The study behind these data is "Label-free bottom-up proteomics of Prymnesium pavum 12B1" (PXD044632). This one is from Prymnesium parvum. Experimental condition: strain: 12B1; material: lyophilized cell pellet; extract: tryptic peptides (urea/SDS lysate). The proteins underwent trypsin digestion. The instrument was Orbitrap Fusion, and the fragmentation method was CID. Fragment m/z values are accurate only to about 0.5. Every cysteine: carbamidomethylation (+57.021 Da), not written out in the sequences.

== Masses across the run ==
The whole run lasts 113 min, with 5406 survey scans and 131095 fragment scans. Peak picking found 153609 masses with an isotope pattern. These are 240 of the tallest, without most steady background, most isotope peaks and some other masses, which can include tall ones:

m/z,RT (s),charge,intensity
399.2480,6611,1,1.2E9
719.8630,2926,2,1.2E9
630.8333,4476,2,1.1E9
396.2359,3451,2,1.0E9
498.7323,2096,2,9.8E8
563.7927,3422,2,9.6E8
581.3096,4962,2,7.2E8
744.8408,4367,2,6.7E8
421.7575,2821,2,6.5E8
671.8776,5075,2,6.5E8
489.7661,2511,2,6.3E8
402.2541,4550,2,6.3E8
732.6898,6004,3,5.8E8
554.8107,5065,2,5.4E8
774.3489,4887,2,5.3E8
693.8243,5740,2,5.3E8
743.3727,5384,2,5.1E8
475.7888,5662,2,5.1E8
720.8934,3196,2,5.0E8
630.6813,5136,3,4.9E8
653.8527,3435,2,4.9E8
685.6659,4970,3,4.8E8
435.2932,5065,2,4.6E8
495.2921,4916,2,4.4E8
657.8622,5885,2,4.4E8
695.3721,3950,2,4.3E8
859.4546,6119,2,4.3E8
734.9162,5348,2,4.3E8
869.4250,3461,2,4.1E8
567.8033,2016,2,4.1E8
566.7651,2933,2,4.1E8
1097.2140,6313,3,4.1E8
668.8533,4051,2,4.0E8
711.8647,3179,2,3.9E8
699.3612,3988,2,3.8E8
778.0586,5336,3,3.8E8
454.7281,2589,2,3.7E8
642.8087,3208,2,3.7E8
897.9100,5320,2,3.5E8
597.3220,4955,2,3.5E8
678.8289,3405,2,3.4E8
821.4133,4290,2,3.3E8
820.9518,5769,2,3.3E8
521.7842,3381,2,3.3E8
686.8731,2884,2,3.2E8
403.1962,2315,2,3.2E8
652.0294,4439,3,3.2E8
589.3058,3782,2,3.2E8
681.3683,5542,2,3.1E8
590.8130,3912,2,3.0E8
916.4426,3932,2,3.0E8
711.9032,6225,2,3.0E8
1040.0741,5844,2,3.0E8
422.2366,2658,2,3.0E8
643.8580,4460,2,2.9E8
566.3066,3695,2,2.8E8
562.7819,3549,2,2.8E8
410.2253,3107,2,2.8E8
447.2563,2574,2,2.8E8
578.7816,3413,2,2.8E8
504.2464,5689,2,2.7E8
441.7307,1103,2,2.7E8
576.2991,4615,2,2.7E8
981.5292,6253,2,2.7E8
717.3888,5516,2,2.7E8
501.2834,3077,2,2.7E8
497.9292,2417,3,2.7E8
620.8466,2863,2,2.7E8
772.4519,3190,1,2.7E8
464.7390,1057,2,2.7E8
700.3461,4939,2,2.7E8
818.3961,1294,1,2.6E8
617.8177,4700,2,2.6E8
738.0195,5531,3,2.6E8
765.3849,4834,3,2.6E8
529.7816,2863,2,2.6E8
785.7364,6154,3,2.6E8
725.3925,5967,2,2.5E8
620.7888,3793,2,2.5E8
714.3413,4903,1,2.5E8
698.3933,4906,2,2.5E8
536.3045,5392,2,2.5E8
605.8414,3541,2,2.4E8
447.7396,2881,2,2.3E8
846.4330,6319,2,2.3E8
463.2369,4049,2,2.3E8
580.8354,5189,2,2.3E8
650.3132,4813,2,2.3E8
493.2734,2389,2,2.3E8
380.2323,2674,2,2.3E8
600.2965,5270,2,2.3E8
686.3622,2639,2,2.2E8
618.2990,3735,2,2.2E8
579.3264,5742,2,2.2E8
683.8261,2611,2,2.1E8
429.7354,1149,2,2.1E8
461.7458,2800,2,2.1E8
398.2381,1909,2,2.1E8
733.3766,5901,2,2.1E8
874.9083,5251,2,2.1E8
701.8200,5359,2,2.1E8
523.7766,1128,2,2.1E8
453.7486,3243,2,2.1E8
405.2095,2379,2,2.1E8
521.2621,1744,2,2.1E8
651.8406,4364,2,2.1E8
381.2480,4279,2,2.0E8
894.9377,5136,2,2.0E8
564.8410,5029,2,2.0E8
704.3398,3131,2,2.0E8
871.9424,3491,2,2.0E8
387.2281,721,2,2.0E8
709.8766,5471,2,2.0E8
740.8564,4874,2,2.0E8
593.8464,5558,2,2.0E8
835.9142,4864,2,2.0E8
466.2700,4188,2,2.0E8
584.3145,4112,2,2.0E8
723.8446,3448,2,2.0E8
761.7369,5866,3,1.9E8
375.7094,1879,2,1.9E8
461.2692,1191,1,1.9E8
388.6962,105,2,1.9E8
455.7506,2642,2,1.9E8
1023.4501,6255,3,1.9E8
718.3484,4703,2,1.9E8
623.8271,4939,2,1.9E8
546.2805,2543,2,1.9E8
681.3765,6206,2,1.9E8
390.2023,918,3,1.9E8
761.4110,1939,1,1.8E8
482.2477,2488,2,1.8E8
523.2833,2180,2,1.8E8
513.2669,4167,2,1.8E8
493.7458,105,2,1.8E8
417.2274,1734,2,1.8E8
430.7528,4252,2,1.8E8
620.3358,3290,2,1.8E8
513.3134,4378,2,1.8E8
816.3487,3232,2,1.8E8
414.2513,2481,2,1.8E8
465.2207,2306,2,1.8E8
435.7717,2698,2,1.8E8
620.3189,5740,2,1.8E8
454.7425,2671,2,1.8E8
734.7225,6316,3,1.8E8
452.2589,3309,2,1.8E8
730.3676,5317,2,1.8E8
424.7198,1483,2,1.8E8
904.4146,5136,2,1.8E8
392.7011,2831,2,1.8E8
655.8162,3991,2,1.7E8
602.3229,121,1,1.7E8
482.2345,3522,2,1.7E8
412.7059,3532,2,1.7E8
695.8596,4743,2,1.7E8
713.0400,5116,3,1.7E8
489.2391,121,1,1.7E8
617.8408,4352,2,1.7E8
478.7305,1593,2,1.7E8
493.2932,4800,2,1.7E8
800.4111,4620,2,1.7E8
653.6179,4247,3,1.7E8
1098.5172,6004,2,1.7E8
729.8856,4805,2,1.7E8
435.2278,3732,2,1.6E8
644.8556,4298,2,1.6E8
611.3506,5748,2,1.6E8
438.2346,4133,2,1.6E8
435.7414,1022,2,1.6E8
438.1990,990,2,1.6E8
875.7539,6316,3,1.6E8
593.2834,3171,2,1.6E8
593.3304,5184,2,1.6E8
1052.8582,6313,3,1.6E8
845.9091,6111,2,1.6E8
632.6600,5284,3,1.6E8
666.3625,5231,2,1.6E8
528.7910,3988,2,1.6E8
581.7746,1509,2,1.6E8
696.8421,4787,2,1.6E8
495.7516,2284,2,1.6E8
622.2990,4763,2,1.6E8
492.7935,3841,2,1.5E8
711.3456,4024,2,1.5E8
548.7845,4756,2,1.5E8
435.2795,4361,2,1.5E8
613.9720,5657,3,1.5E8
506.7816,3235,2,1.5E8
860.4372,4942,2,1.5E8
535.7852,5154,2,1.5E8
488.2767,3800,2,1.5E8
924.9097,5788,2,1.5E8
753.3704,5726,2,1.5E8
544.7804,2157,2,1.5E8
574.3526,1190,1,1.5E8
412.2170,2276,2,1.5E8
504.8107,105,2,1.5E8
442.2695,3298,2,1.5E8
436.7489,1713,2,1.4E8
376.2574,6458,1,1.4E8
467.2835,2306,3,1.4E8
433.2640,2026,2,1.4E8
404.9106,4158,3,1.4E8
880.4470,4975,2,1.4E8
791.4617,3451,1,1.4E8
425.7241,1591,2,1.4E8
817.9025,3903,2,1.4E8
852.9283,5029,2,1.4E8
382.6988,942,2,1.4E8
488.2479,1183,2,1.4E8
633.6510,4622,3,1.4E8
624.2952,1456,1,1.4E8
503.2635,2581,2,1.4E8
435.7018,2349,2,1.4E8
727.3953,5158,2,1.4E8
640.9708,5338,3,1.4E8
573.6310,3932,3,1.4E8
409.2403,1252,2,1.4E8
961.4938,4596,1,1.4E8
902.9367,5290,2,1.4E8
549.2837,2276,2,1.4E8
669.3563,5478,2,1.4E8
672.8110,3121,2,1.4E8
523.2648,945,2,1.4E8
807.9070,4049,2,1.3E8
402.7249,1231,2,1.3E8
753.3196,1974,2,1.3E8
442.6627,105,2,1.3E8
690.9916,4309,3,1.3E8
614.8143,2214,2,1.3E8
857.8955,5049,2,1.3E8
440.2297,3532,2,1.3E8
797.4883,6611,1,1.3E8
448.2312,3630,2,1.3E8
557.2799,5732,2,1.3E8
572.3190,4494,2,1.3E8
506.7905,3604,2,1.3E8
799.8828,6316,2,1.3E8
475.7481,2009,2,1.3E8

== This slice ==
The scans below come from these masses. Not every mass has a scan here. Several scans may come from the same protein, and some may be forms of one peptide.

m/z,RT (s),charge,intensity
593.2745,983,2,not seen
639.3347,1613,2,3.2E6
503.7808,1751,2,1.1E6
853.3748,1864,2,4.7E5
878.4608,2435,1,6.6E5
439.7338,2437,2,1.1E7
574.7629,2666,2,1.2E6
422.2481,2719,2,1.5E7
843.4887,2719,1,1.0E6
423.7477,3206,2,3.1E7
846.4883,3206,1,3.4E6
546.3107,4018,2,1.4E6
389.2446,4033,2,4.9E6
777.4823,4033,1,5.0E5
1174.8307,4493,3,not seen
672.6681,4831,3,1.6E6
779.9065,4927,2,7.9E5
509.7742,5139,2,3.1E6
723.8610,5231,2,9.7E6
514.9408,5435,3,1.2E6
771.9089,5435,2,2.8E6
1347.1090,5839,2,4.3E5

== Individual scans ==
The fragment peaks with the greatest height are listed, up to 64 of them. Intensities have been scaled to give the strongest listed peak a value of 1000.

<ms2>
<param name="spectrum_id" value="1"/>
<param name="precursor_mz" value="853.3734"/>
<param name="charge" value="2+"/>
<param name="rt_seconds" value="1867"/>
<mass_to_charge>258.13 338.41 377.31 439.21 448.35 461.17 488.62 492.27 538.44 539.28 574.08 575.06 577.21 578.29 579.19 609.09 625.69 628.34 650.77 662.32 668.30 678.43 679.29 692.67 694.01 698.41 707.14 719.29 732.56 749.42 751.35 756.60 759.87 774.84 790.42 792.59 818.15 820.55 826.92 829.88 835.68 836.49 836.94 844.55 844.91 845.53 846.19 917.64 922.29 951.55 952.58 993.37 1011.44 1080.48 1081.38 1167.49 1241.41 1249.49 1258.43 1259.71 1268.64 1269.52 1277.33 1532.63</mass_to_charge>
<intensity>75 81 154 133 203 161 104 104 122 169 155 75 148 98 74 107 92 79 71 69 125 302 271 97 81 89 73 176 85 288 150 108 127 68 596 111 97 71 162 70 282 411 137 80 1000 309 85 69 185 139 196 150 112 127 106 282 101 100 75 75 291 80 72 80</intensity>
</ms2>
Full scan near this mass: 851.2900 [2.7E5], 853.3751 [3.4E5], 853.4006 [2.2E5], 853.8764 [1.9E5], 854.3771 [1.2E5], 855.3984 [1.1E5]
Ion assignments:
377.31 → y3
448.35 → y4
577.21 → y5
678.43 → y6
749.42 → y7
951.55 → y9
439.21 → b4
707.14 → y13-18^2
258.13 → b3-18
1011.44 → b10-17
844.55 → p-18^2
Peptide candidates:
1) STSYTSQTTATEASDR (90%)
Protein: C2 NT-type domain-containing protein (AB1Y20_000130, A0AB34K8I7)

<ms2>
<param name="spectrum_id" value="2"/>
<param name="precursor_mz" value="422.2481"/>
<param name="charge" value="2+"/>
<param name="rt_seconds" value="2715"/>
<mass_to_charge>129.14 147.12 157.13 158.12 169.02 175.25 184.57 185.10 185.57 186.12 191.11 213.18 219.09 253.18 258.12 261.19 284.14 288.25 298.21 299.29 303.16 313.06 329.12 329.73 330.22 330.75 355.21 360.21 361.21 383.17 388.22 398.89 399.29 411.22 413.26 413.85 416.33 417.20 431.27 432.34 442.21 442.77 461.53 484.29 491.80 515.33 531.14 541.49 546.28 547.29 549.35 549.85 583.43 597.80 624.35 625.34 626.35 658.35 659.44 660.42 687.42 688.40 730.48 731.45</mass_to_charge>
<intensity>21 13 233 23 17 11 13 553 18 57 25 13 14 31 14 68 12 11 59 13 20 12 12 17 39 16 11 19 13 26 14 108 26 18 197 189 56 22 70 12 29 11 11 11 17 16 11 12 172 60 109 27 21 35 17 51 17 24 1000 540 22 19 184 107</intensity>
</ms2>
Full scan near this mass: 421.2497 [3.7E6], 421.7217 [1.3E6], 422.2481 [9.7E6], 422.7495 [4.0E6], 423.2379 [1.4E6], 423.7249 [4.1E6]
Ion assignments:
261.19 → y3
431.27 → y5
546.28 → y6
659.44 → y7
330.22 → y7^2
730.48 → y8
185.10 → b2
298.21 → b3
583.43 → b6
129.14 → y1-18
157.13 → a2
432.34 → y5 13C
547.29 → y6 13C
660.42 → y7 13C
731.45 → y8 13C
Peptide candidates:
1) IALDAVGGK (99%)
Protein: Sugar phosphate transporter domain-containing protein (AB1Y20_005503, A0AB34J6Q9)

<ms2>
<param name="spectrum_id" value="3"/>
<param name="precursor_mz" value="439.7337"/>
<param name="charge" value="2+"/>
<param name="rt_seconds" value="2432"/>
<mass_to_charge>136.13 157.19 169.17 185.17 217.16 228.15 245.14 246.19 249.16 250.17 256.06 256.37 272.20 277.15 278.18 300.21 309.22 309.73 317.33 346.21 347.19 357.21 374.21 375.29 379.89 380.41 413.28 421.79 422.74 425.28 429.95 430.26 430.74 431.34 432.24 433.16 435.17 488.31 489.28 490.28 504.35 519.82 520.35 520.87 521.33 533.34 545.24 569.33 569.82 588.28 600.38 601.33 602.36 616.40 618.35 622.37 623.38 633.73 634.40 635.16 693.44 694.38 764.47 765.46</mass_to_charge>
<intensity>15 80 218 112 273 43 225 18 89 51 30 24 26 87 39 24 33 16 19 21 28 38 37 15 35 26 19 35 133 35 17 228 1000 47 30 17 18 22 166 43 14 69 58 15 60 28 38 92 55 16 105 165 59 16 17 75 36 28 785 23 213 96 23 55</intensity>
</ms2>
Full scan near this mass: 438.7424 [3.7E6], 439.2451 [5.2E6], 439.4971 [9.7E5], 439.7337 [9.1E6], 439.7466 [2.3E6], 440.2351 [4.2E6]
Ion assignments:
533.34 → y5
634.40 → y6
765.46 → y7
245.14 → b2
346.21 → b3
300.21 → y3-17
601.33 → b6-18
217.16 → a2
430.74 → p-18^2
602.36 → b6-18 13C
Peptide candidates:
1) LMTTDGLK (98%)
Protein: Sugar phosphate transporter domain-containing protein (AB1Y20_005503, A0AB34J6Q9)

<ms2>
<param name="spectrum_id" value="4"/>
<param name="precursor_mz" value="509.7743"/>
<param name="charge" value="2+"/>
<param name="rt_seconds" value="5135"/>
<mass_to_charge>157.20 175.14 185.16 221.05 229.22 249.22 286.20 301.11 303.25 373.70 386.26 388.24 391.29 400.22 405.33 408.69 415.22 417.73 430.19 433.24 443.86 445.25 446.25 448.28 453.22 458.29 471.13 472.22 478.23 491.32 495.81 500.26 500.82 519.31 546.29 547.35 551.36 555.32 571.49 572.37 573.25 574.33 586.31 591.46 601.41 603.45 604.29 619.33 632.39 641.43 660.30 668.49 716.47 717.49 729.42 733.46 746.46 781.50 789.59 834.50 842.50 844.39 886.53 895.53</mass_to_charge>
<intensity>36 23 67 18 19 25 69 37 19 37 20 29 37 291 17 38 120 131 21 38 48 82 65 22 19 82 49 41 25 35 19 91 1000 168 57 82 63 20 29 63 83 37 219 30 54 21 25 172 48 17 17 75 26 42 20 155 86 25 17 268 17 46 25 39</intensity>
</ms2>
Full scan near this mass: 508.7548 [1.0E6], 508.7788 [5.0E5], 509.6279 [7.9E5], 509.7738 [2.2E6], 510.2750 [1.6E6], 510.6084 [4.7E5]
Ion assignments:
175.14 → y1
303.25 → y2
400.22 → y3
586.31 → y4
733.46 → y5
834.50 → y6
417.73 → y6^2
185.16 → b2
433.24 → b4
619.33 → b5
716.47 → b6
844.39 → b7
415.22 → b4-18
601.41 → b5-18
500.82 → p-18^2
Peptide candidates:
1) ALTFWPQR (99%)
Protein: Lysine 2,3-aminomutase (AB1Y20_007587, A0AB34IVN3)

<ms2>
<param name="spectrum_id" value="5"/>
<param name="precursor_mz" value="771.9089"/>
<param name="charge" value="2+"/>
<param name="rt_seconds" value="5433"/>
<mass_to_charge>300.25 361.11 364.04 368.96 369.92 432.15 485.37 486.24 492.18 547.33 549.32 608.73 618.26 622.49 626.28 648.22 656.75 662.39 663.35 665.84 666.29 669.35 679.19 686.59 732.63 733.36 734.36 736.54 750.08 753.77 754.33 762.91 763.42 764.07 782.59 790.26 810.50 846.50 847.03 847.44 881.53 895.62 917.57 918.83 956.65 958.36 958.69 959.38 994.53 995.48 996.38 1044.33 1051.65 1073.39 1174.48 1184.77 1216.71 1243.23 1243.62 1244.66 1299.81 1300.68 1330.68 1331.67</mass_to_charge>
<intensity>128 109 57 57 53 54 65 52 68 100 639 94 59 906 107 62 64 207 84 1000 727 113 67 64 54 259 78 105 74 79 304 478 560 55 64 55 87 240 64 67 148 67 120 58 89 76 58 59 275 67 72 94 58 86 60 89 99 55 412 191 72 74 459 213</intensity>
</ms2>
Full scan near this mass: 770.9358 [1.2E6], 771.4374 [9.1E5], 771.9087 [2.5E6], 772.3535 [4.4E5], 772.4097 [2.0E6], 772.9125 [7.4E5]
Ion assignments:
361.11 → y3
492.18 → y4
549.32 → y5
662.39 → y6
733.36 → y7
846.50 → y8
917.57 → y9
1243.62 → y12
622.49 → y12^2
1330.68 → y13
665.84 → y13^2
300.25 → b3
626.28 → b6
810.50 → b8
881.53 → b9
994.53 → b10
1051.65 → b11
669.35 → a7
762.91 → p-18^2
663.35 → y6 13C
734.36 → y7 13C
995.48 → b10 13C
1244.66 → y12 13C
1331.67 → y13 13C
Peptide candidates:
1) LVSPNDALAIGMVDK (99%)
Protein: Enoyl-CoA delta isomerase 1, mitochondrial (AB1Y20_008013, A0AB34IVJ4)

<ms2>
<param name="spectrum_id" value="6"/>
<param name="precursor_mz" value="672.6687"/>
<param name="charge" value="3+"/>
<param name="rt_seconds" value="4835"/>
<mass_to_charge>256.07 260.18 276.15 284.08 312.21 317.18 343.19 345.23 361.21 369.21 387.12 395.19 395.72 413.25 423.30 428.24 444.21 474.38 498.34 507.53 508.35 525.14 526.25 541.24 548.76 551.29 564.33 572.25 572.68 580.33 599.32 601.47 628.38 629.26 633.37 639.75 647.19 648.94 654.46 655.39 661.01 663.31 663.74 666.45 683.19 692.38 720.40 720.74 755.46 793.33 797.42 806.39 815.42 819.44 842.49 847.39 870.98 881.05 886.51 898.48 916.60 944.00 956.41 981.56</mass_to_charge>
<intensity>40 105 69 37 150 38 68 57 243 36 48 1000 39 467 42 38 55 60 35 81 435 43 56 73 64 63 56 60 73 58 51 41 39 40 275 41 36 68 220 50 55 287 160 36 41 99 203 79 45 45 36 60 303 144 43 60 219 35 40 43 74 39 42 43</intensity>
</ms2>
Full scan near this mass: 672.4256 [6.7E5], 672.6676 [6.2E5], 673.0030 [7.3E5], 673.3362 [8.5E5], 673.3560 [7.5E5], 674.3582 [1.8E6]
Ion assignments:
276.15 → y2
423.30 → y3
633.37 → y5
720.40 → y6
819.44 → y7
663.31 → y12^2
815.42 → y15^2
881.05 → y16^2
916.60 → y17^2
256.07 → b3
387.12 → b4
548.76 → b11^2
599.32 → b12^2
648.94 → b13^2
797.42 → b16^2
870.98 → b17^2
692.38 → b7 or b14^2
Peptide candidates:
1) SPAMPAHSGPYTVSPLFTR (99%)
Protein: Amino acid transporter transmembrane domain-containing protein (AB1Y20_003601, A0AB34J850)

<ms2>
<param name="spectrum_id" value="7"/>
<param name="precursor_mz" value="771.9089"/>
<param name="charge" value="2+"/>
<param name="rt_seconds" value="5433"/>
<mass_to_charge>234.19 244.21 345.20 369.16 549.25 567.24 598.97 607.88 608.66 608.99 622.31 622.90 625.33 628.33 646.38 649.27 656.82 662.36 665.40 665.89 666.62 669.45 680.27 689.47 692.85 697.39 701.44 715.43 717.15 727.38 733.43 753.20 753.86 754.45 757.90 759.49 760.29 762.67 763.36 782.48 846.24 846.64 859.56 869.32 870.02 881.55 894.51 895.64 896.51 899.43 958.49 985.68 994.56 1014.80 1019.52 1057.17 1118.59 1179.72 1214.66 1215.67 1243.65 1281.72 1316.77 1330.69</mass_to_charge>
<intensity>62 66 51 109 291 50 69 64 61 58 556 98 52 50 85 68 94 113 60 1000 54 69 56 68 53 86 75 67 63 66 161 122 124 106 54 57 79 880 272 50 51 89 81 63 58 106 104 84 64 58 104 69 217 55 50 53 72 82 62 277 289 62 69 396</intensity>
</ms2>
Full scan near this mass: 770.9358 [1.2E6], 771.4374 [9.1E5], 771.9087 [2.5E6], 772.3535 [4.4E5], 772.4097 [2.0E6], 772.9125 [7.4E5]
The same precursor as scan 5 and at about the same time. The peaks in common include that scan's y5, y6, y7, y8, y12, y12^2, y13 and y13^2.
Ion assignments:
549.25 → y5
662.36 → y6
733.43 → y7
846.64 → y8
1243.65 → y12
622.31 → y12^2
1330.69 → y13
665.89 → y13^2
697.39 → b7
881.55 → b9
994.56 → b10
1281.72 → b13
244.21 → y2-18
899.43 → y9-18
656.82 → y13-18^2
680.27 → b7-17
669.45 → a7
782.48 → a8
762.67 → p-18^2
Peptide candidates:
1) LVSPNDALAIGMVDK (99%)
Protein: Enoyl-CoA delta isomerase 1, mitochondrial (AB1Y20_008013, A0AB34IVJ4)

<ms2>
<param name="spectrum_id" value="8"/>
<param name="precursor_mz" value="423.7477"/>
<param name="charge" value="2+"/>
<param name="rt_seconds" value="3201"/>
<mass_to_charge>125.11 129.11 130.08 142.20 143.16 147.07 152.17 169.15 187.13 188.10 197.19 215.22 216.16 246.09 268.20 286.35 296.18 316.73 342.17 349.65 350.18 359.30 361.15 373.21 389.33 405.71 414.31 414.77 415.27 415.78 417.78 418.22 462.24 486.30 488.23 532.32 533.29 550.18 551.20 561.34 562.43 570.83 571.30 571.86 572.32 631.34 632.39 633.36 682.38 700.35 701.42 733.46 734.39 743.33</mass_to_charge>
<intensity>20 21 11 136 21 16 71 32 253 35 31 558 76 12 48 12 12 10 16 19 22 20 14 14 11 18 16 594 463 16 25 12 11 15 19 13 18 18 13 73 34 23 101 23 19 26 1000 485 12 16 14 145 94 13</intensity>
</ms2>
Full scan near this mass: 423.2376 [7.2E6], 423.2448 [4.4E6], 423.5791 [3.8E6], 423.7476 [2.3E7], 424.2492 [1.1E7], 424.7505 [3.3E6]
Ion assignments:
359.30 → y3
561.34 → y5
632.39 → y6
733.46 → y7
215.22 → b2
129.11 → y1-18
197.19 → b2-18
268.20 → b3-18
187.13 → a2
414.77 → p-18^2
562.43 → y5 13C
633.36 → y6 13C
Peptide candidates:
1) LTASDLVK (99%)
Protein: Sugar phosphate transporter domain-containing protein (AB1Y20_005503, A0AB34J6Q9)

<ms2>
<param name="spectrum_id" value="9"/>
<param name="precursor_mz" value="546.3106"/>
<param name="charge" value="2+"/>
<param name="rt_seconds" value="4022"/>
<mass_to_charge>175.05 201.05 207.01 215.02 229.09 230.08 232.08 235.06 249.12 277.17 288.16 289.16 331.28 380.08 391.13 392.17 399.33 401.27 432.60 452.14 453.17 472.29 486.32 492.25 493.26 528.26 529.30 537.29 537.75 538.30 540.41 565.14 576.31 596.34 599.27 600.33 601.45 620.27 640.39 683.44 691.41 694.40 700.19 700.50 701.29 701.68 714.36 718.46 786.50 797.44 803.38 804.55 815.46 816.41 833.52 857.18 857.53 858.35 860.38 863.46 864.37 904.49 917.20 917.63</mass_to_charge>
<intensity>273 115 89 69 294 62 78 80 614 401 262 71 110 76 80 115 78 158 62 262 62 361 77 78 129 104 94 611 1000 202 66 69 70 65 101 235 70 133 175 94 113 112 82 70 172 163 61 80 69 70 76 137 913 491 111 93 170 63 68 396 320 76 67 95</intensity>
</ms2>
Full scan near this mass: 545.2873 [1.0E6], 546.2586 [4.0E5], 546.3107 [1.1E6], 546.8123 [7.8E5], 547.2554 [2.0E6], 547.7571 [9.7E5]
Ion assignments:
175.05 → y1
288.16 → y2
401.27 → y3
472.29 → y4
600.33 → y5
701.29 → y6
815.46 → y7
277.17 → b2
391.13 → b3
492.25 → b4
620.27 → b5
691.41 → b6
917.63 → b8
797.44 → y7-18
786.50 → b7-18
249.12 → a2
537.75 → p-18^2
601.45 → y5 13C
816.41 → y7 13C
Peptide candidates:
1) YLNTQALIR (99%)
Protein: Uncharacterized protein (AB1Y20_006444, A0AB34J1N8)

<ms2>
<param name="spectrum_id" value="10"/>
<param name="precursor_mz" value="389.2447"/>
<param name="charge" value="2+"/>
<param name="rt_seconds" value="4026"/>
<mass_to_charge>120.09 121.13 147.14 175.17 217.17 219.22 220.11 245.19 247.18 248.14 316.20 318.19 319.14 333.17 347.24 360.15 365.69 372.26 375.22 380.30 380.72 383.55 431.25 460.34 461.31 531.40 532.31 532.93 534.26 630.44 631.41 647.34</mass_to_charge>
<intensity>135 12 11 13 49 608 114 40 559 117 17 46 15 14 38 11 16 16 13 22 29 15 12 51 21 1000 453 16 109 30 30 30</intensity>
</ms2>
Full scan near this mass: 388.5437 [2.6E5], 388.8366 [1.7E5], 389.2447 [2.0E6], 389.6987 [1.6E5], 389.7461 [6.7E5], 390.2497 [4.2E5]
Ion assignments:
147.14 → y1
347.24 → y3
460.34 → y4
531.40 → y5
630.44 → y6
247.18 → b2
318.19 → b3
431.25 → b4
631.41 → b6
219.22 → a2
380.30 → p-18^2
461.31 → y4 13C
532.31 → y5 13C
Peptide candidates:
1) FVAISLK (98%)
Protein: Lysine 2,3-aminomutase (AB1Y20_007587, A0AB34IVN3)

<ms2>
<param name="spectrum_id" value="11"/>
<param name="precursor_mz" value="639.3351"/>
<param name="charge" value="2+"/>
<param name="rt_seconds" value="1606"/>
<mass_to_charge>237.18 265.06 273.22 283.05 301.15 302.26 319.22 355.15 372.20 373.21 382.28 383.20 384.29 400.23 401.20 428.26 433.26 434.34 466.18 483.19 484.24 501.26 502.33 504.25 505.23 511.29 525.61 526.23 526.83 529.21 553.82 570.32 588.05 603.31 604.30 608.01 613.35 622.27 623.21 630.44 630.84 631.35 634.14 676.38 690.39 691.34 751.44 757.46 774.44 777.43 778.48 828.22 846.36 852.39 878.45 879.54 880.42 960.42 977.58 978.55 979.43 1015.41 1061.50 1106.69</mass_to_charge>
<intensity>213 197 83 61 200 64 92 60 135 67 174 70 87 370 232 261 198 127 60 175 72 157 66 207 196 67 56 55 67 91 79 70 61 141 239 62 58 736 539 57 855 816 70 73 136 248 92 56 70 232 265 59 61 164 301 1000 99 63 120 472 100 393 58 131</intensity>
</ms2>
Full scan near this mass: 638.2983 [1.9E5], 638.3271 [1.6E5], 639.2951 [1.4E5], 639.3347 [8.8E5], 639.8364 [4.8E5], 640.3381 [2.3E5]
Ion assignments:
319.22 → y3
433.26 → y4
504.25 → y5
603.31 → y6
690.39 → y7
777.43 → y8
878.45 → y9
977.58 → y10
604.30 → y13^2
301.15 → b4
400.23 → b5
501.26 → b6
774.44 → b9
960.42 → y10-17
283.05 → b4-18
382.28 → b5-18
483.19 → b6-18
570.32 → b7-18
273.22 → a4
372.20 → a5
630.44 → p-18^2
502.33 → b6 13C
Peptide candidates:
1) ATGAVTSSVANTAK (99%)
Protein: Sugar phosphate transporter domain-containing protein (AB1Y20_005503, A0AB34J6Q9)

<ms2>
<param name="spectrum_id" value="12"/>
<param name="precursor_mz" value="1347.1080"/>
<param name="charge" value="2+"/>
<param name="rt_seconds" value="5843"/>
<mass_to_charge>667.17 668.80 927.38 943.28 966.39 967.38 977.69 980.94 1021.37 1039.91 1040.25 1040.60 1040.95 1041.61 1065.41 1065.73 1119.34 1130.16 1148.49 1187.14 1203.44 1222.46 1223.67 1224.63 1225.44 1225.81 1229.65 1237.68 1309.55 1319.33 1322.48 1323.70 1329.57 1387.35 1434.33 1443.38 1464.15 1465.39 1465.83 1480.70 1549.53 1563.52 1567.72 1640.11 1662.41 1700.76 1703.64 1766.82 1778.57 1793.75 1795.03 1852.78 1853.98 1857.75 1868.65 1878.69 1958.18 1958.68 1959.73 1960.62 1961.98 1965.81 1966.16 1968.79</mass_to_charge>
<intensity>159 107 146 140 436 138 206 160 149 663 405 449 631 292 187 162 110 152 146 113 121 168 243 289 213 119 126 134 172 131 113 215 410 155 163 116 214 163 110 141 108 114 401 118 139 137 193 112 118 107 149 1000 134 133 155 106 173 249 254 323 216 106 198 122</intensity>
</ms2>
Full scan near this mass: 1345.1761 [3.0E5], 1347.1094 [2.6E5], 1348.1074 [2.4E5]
Ion assignments:
667.17 → y5
966.39 → y8
1065.41 → y9
1322.48 → y11
1480.70 → y13
1567.72 → y14
1852.78 → y17
1965.81 → y18
967.38 → y8 13C
Peptide candidates:
1) FSSYGDALGNNSSAEQVEGIDYLEK (90%)
Protein: EF-hand domain-containing protein (AB1Y20_004008, A0AB34J8M7)

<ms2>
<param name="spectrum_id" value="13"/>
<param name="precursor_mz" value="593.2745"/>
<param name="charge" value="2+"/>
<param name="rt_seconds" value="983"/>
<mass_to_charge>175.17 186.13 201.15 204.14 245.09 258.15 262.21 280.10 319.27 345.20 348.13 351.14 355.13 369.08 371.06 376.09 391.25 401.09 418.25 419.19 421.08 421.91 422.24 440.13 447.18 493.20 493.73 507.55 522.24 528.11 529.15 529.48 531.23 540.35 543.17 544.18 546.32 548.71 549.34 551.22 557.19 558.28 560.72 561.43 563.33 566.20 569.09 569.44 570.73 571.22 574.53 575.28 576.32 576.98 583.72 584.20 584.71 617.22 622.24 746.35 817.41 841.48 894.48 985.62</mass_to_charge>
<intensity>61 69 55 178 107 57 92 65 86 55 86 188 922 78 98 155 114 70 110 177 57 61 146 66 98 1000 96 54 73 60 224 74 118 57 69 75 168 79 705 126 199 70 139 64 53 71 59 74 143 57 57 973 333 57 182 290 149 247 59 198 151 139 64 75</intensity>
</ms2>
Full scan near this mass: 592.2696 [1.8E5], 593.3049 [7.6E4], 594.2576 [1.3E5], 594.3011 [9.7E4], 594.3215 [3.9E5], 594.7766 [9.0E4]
Ion assignments:
175.17 → y1
418.25 → y3
546.32 → y4
617.22 → y5
746.35 → y6
817.41 → y7
985.62 → y9
493.20 → y9^2
201.15 → b2
369.08 → b4
440.13 → b5
569.44 → b6
280.10 → b3-18
351.14 → b4-18
422.24 → b5-18
551.22 → b6-18
622.24 → b7-18
529.15 → y10^2 or y4-17
584.20 → p-18^2
Peptide candidates:
1) EAPAAEAQNER (99%)
Protein: Lysine 2,3-aminomutase (AB1Y20_007587, A0AB34IVN3)

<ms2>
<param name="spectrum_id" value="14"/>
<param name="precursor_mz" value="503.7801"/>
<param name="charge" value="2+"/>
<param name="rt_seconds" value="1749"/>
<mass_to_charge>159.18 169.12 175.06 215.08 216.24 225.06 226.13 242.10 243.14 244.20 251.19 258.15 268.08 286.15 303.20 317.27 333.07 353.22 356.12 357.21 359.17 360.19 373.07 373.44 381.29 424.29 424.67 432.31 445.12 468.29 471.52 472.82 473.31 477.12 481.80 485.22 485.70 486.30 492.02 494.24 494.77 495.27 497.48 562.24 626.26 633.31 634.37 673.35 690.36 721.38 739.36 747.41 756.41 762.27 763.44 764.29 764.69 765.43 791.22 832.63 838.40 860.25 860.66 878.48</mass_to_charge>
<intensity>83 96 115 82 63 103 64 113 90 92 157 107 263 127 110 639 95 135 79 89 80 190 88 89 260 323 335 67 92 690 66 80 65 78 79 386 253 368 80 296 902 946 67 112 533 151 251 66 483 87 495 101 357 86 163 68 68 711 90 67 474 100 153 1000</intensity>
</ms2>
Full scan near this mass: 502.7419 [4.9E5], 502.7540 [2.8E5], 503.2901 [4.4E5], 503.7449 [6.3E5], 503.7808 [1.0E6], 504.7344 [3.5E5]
Ion assignments:
317.27 → y3
432.31 → y4
634.37 → y6
765.43 → y7
878.48 → y8
690.36 → b6
747.41 → b7
356.12 → b3-17
673.35 → b6-17
495.27 → p-18^2
Peptide candidates:
1) KLMTTDGLK (99%)
Protein: Sugar phosphate transporter domain-containing protein (AB1Y20_005503, A0AB34J6Q9)

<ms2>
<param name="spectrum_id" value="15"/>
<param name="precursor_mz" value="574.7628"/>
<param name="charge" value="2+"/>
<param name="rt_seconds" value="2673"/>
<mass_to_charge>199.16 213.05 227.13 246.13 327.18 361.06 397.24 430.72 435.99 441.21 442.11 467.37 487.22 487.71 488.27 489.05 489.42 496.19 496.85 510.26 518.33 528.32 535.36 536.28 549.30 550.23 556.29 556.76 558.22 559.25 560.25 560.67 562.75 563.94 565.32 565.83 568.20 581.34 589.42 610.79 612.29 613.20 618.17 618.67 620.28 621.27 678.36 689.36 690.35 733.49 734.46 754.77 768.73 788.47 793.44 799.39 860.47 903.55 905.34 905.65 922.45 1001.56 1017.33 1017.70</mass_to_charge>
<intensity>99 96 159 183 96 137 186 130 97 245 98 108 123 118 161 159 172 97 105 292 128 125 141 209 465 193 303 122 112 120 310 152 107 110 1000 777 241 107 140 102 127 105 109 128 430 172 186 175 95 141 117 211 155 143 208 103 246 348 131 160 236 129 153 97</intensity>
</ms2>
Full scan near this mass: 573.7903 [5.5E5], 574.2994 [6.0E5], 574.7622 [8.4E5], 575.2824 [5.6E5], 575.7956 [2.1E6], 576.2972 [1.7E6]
Ion assignments:
489.42 → y4
560.25 → y5
788.47 → y7
903.55 → y8
1017.33 → y9
246.13 → b2
361.06 → b3
589.42 → b5
565.32 → p-18^2
Peptide candidates:
1) MNDDLADVQK (90%)
Protein: Uncharacterized protein (AB1Y20_006444, A0AB34J1N8)

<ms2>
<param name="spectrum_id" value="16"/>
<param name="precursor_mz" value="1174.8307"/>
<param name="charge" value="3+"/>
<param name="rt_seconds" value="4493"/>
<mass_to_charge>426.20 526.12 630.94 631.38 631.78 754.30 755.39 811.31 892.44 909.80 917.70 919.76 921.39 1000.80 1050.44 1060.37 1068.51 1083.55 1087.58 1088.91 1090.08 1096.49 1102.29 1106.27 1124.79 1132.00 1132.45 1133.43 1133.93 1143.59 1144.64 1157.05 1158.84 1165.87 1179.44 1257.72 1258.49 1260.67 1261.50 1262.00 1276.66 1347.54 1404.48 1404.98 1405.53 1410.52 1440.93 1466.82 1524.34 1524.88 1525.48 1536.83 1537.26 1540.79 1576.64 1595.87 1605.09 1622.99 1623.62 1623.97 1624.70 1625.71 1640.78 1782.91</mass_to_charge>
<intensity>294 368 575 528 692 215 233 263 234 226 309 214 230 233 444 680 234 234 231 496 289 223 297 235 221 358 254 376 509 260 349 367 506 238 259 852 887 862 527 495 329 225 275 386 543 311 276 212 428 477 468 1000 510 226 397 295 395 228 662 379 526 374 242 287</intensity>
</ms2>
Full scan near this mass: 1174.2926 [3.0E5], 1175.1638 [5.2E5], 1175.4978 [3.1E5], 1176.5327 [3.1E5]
Ion assignments:
1050.44 → y9
1179.44 → y10
1524.88 → y13
1623.62 → y14
1133.93 → y20^2
1404.98 → y25^2
1132.00 → y32^3
1257.72 → b13
1605.09 → b30^2
1124.79 → y20-18^2
426.20 → b5-18
754.30 → b9-18
1083.55 → b12-18
1782.91 → b18-18
1106.27 → b22-18^2
1595.87 → b30-18^2
Peptide candidates:
1) EAATAAEAGEAERPDETTVVDDDEMQDTEMAPK (90%)
Protein: RRM domain-containing protein (AB1Y20_006763, A0AB34J1K8)

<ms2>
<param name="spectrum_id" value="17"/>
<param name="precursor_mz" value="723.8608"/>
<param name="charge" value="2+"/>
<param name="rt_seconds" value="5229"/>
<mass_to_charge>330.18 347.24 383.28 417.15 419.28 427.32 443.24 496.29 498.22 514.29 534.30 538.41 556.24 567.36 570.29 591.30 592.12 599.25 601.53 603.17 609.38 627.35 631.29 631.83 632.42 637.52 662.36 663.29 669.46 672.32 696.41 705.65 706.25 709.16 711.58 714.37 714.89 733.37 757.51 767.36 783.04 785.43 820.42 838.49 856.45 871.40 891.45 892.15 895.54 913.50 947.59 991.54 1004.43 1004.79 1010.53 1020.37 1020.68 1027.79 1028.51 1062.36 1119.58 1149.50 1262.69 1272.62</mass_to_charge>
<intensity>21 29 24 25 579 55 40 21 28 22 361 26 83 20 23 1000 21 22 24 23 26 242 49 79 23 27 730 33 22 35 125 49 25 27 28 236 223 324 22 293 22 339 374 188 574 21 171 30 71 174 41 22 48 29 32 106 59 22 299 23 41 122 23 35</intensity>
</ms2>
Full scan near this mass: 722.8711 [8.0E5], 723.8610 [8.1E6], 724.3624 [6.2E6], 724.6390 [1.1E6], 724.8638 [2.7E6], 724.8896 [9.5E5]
Ion assignments:
419.28 → y3
534.30 → y4
591.30 → y5
662.36 → y6
733.37 → y7
820.42 → y8
891.45 → y9
1020.37 → y10
1149.50 → y11
1262.69 → y12
631.83 → y12^2
427.32 → b4
556.24 → b5
627.35 → b6
714.37 → b7
785.43 → b8
856.45 → b9
913.50 → b10
1028.51 → b11
1272.62 → b13
538.41 → b5-18
609.38 → b6-18
696.41 → b7-18
767.36 → b8-18
838.49 → b9-18
895.54 → b10-18
1010.53 → b11-18
714.89 → p-18^2
592.12 → y5 13C
663.29 → y6 13C
Peptide candidates:
1) ALLEEASAAGDPFR (99%)
Protein: Lysine 2,3-aminomutase (AB1Y20_007587, A0AB34IVN3)

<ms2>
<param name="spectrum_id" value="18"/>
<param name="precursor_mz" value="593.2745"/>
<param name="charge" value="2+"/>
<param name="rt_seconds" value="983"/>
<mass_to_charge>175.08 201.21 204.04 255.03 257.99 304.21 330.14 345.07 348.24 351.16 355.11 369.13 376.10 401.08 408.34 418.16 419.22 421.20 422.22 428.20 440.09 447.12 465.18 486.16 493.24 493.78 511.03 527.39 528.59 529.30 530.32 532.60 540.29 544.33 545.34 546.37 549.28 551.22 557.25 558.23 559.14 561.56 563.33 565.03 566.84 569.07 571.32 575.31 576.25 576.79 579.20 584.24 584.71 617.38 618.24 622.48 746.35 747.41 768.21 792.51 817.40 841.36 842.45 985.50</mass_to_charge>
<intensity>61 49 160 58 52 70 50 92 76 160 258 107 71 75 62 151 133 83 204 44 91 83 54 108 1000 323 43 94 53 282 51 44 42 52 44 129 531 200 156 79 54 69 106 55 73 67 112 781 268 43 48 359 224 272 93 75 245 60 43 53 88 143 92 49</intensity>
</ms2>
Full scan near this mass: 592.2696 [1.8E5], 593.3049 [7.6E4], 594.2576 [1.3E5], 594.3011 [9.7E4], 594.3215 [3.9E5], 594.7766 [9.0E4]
Same precursor as scan 13 and at about the same time. The peaks in common include scan 13's y1, y3, y4, y5, y6, y7, y9 and y9^2.
Ion assignments:
175.08 → y1
304.21 → y2
418.16 → y3
546.37 → y4
617.38 → y5
746.35 → y6
817.40 → y7
985.50 → y9
493.24 → y9^2
201.21 → b2
369.13 → b4
440.09 → b5
569.07 → b6
768.21 → b8
351.16 → b4-18
422.22 → b5-18
551.22 → b6-18
584.24 → p-18^2
618.24 → y5 13C
747.41 → y6 13C
Peptide candidates:
1) EAPAAEAQNER (99%)
Protein: Lysine 2,3-aminomutase (AB1Y20_007587, A0AB34IVN3)

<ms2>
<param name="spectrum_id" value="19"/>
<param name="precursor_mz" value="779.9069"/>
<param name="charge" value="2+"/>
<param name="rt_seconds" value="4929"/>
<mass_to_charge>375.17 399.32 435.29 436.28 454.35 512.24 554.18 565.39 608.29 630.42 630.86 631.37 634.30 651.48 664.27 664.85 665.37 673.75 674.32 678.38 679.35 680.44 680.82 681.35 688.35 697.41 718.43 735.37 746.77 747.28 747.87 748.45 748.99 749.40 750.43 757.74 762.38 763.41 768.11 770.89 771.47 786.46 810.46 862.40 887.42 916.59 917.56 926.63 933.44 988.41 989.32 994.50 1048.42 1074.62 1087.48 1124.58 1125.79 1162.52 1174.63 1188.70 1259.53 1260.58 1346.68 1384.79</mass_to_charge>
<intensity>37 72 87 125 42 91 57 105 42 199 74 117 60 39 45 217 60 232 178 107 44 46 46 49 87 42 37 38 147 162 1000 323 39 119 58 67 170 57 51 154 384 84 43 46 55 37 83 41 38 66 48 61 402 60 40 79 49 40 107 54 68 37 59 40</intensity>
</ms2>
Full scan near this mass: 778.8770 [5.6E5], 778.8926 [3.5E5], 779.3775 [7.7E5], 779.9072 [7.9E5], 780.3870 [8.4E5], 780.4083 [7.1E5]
Compared with scan 5, this peptide measures about 16.00 Da heavier. Shared peaks include that scan's b8 and b10. Shifted by that mass: scan 5's y5 to 565.39, y6 to 678.38, y8 to 862.40, y9 to 933.44, y12 to 1259.53.
Ion assignments:
565.39 → y5
678.38 → y6
375.17 → y7^2
862.40 → y8
933.44 → y9
1048.42 → y10
1162.52 → y11
1259.53 → y12
630.42 → y12^2
1346.68 → y13
673.75 → y13^2
697.41 → b7
810.46 → b8
994.50 → b10
916.59 → y9-17
664.85 → y13-18^2
608.29 → b6-18
680.44 → b7-17
1384.79 → a14
770.89 → p-18^2
1260.58 → y12 13C
Peptide candidates:
1) LVSPNDALAIGM[Oxidation]VDK (99%)
Protein: Enoyl-CoA delta isomerase 1, mitochondrial (AB1Y20_008013, A0AB34IVJ4)

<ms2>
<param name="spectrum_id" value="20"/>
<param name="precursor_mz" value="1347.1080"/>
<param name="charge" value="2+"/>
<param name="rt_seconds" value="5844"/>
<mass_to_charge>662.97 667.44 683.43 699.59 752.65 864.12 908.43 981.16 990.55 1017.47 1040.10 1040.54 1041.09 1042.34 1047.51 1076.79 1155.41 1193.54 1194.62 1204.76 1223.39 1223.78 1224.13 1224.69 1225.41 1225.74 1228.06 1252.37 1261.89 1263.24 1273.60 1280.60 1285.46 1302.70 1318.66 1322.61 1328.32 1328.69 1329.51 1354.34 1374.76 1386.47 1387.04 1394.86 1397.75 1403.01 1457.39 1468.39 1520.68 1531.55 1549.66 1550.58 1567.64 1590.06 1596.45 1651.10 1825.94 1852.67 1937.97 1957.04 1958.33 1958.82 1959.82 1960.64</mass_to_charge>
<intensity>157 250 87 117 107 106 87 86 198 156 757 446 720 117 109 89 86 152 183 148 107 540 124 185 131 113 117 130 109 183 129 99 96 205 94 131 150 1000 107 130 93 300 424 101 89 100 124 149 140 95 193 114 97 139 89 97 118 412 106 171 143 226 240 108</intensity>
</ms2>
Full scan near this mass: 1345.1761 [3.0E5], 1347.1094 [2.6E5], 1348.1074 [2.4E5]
The same precursor as scan 12 and at about the same time. The peaks in common include that scan's y5, y11, y14 and y17.
Ion assignments:
667.44 → y5
1193.54 → y10
1322.61 → y11
1567.64 → y14
1852.67 → y17
1076.79 → y20^2
1273.60 → y24^2
1047.51 → y9-18
1549.66 → y14-18
1550.58 → y14-18 13C
Peptide candidates:
1) FSSYGDALGNNSSAEQVEGIDYLEK (90%)
Protein: EF-hand domain-containing protein (AB1Y20_004008, A0AB34J8M7)

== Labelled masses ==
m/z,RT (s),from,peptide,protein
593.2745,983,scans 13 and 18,EAPAAEAQNER,"Lysine 2,3-aminomutase (A0AB34IVN3)"
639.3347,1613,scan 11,ATGAVTSSVANTAK,Sugar phosphate transporter domain-containing protein (A0AB34J6Q9)
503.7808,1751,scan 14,KLMTTDGLK,Sugar phosphate transporter domain-containing protein (A0AB34J6Q9)
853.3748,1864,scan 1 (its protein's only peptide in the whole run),STSYTSQTTATEASDR,C2 NT-type domain-containing protein (A0AB34K8I7) (rests on one peptide)
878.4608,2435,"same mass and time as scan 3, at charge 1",LMTTDGLK,Sugar phosphate transporter domain-containing protein (A0AB34J6Q9)
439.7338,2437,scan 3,LMTTDGLK,Sugar phosphate transporter domain-containing protein (A0AB34J6Q9)
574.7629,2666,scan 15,MNDDLADVQK,Uncharacterized protein (A0AB34J1N8)
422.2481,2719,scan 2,IALDAVGGK,Sugar phosphate transporter domain-containing protein (A0AB34J6Q9)
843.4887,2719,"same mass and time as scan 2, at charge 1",IALDAVGGK,Sugar phosphate transporter domain-containing protein (A0AB34J6Q9)
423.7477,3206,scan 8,LTASDLVK,Sugar phosphate transporter domain-containing protein (A0AB34J6Q9)
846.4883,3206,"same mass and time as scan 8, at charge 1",LTASDLVK,Sugar phosphate transporter domain-containing protein (A0AB34J6Q9)
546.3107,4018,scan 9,YLNTQALIR,Uncharacterized protein (A0AB34J1N8)
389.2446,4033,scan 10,FVAISLK,"Lysine 2,3-aminomutase (A0AB34IVN3)"
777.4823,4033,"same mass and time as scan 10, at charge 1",FVAISLK,"Lysine 2,3-aminomutase (A0AB34IVN3)"
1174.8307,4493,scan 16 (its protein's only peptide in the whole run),EAATAAEAGEAERPDETTVVDDDEMQDTEMAPK,RRM domain-containing protein (A0AB34J1K8) (rests on one peptide)
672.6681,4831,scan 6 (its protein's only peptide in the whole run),SPAMPAHSGPYTVSPLFTR,Amino acid transporter transmembrane domain-containing protein (A0AB34J850) (rests on one peptide)
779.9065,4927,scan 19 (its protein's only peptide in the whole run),LVSPNDALAIGM[Oxidation]VDK,"Enoyl-CoA delta isomerase 1, mitochondrial (A0AB34IVJ4) (rests on one peptide)"
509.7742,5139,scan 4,ALTFWPQR,"Lysine 2,3-aminomutase (A0AB34IVN3)"
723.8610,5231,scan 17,ALLEEASAAGDPFR,"Lysine 2,3-aminomutase (A0AB34IVN3)"
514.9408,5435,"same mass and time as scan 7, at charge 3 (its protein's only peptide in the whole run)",LVSPNDALAIGMVDK,"Enoyl-CoA delta isomerase 1, mitochondrial (A0AB34IVJ4) (rests on one peptide)"
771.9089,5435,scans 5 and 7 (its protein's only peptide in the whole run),LVSPNDALAIGMVDK,"Enoyl-CoA delta isomerase 1, mitochondrial (A0AB34IVJ4) (rests on one peptide)"
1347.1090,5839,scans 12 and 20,FSSYGDALGNNSSAEQVEGIDYLEK,EF-hand domain-containing protein (A0AB34J8M7)

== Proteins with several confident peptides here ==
- Scans 2, 3, 8, 11 and 14: 5 peptides of Sugar phosphate transporter domain-containing protein (AB1Y20_005503, A0AB34J6Q9). These scans cover residues 30-38, 85-92, 197-205 and 275-288 of its 341 residues.
- Scans 4, 10, 13, 17 and 18: 4 peptides of Lysine 2,3-aminomutase (AB1Y20_007587, A0AB34IVN3). These scans cover residues 57-74, 143-156 and 289-296 of its 515 residues.
- Scans 9 and 15: 2 peptides of Uncharacterized protein (AB1Y20_006444, A0AB34J1N8). These scans cover residues 137-146 and 185-193 of its 215 residues.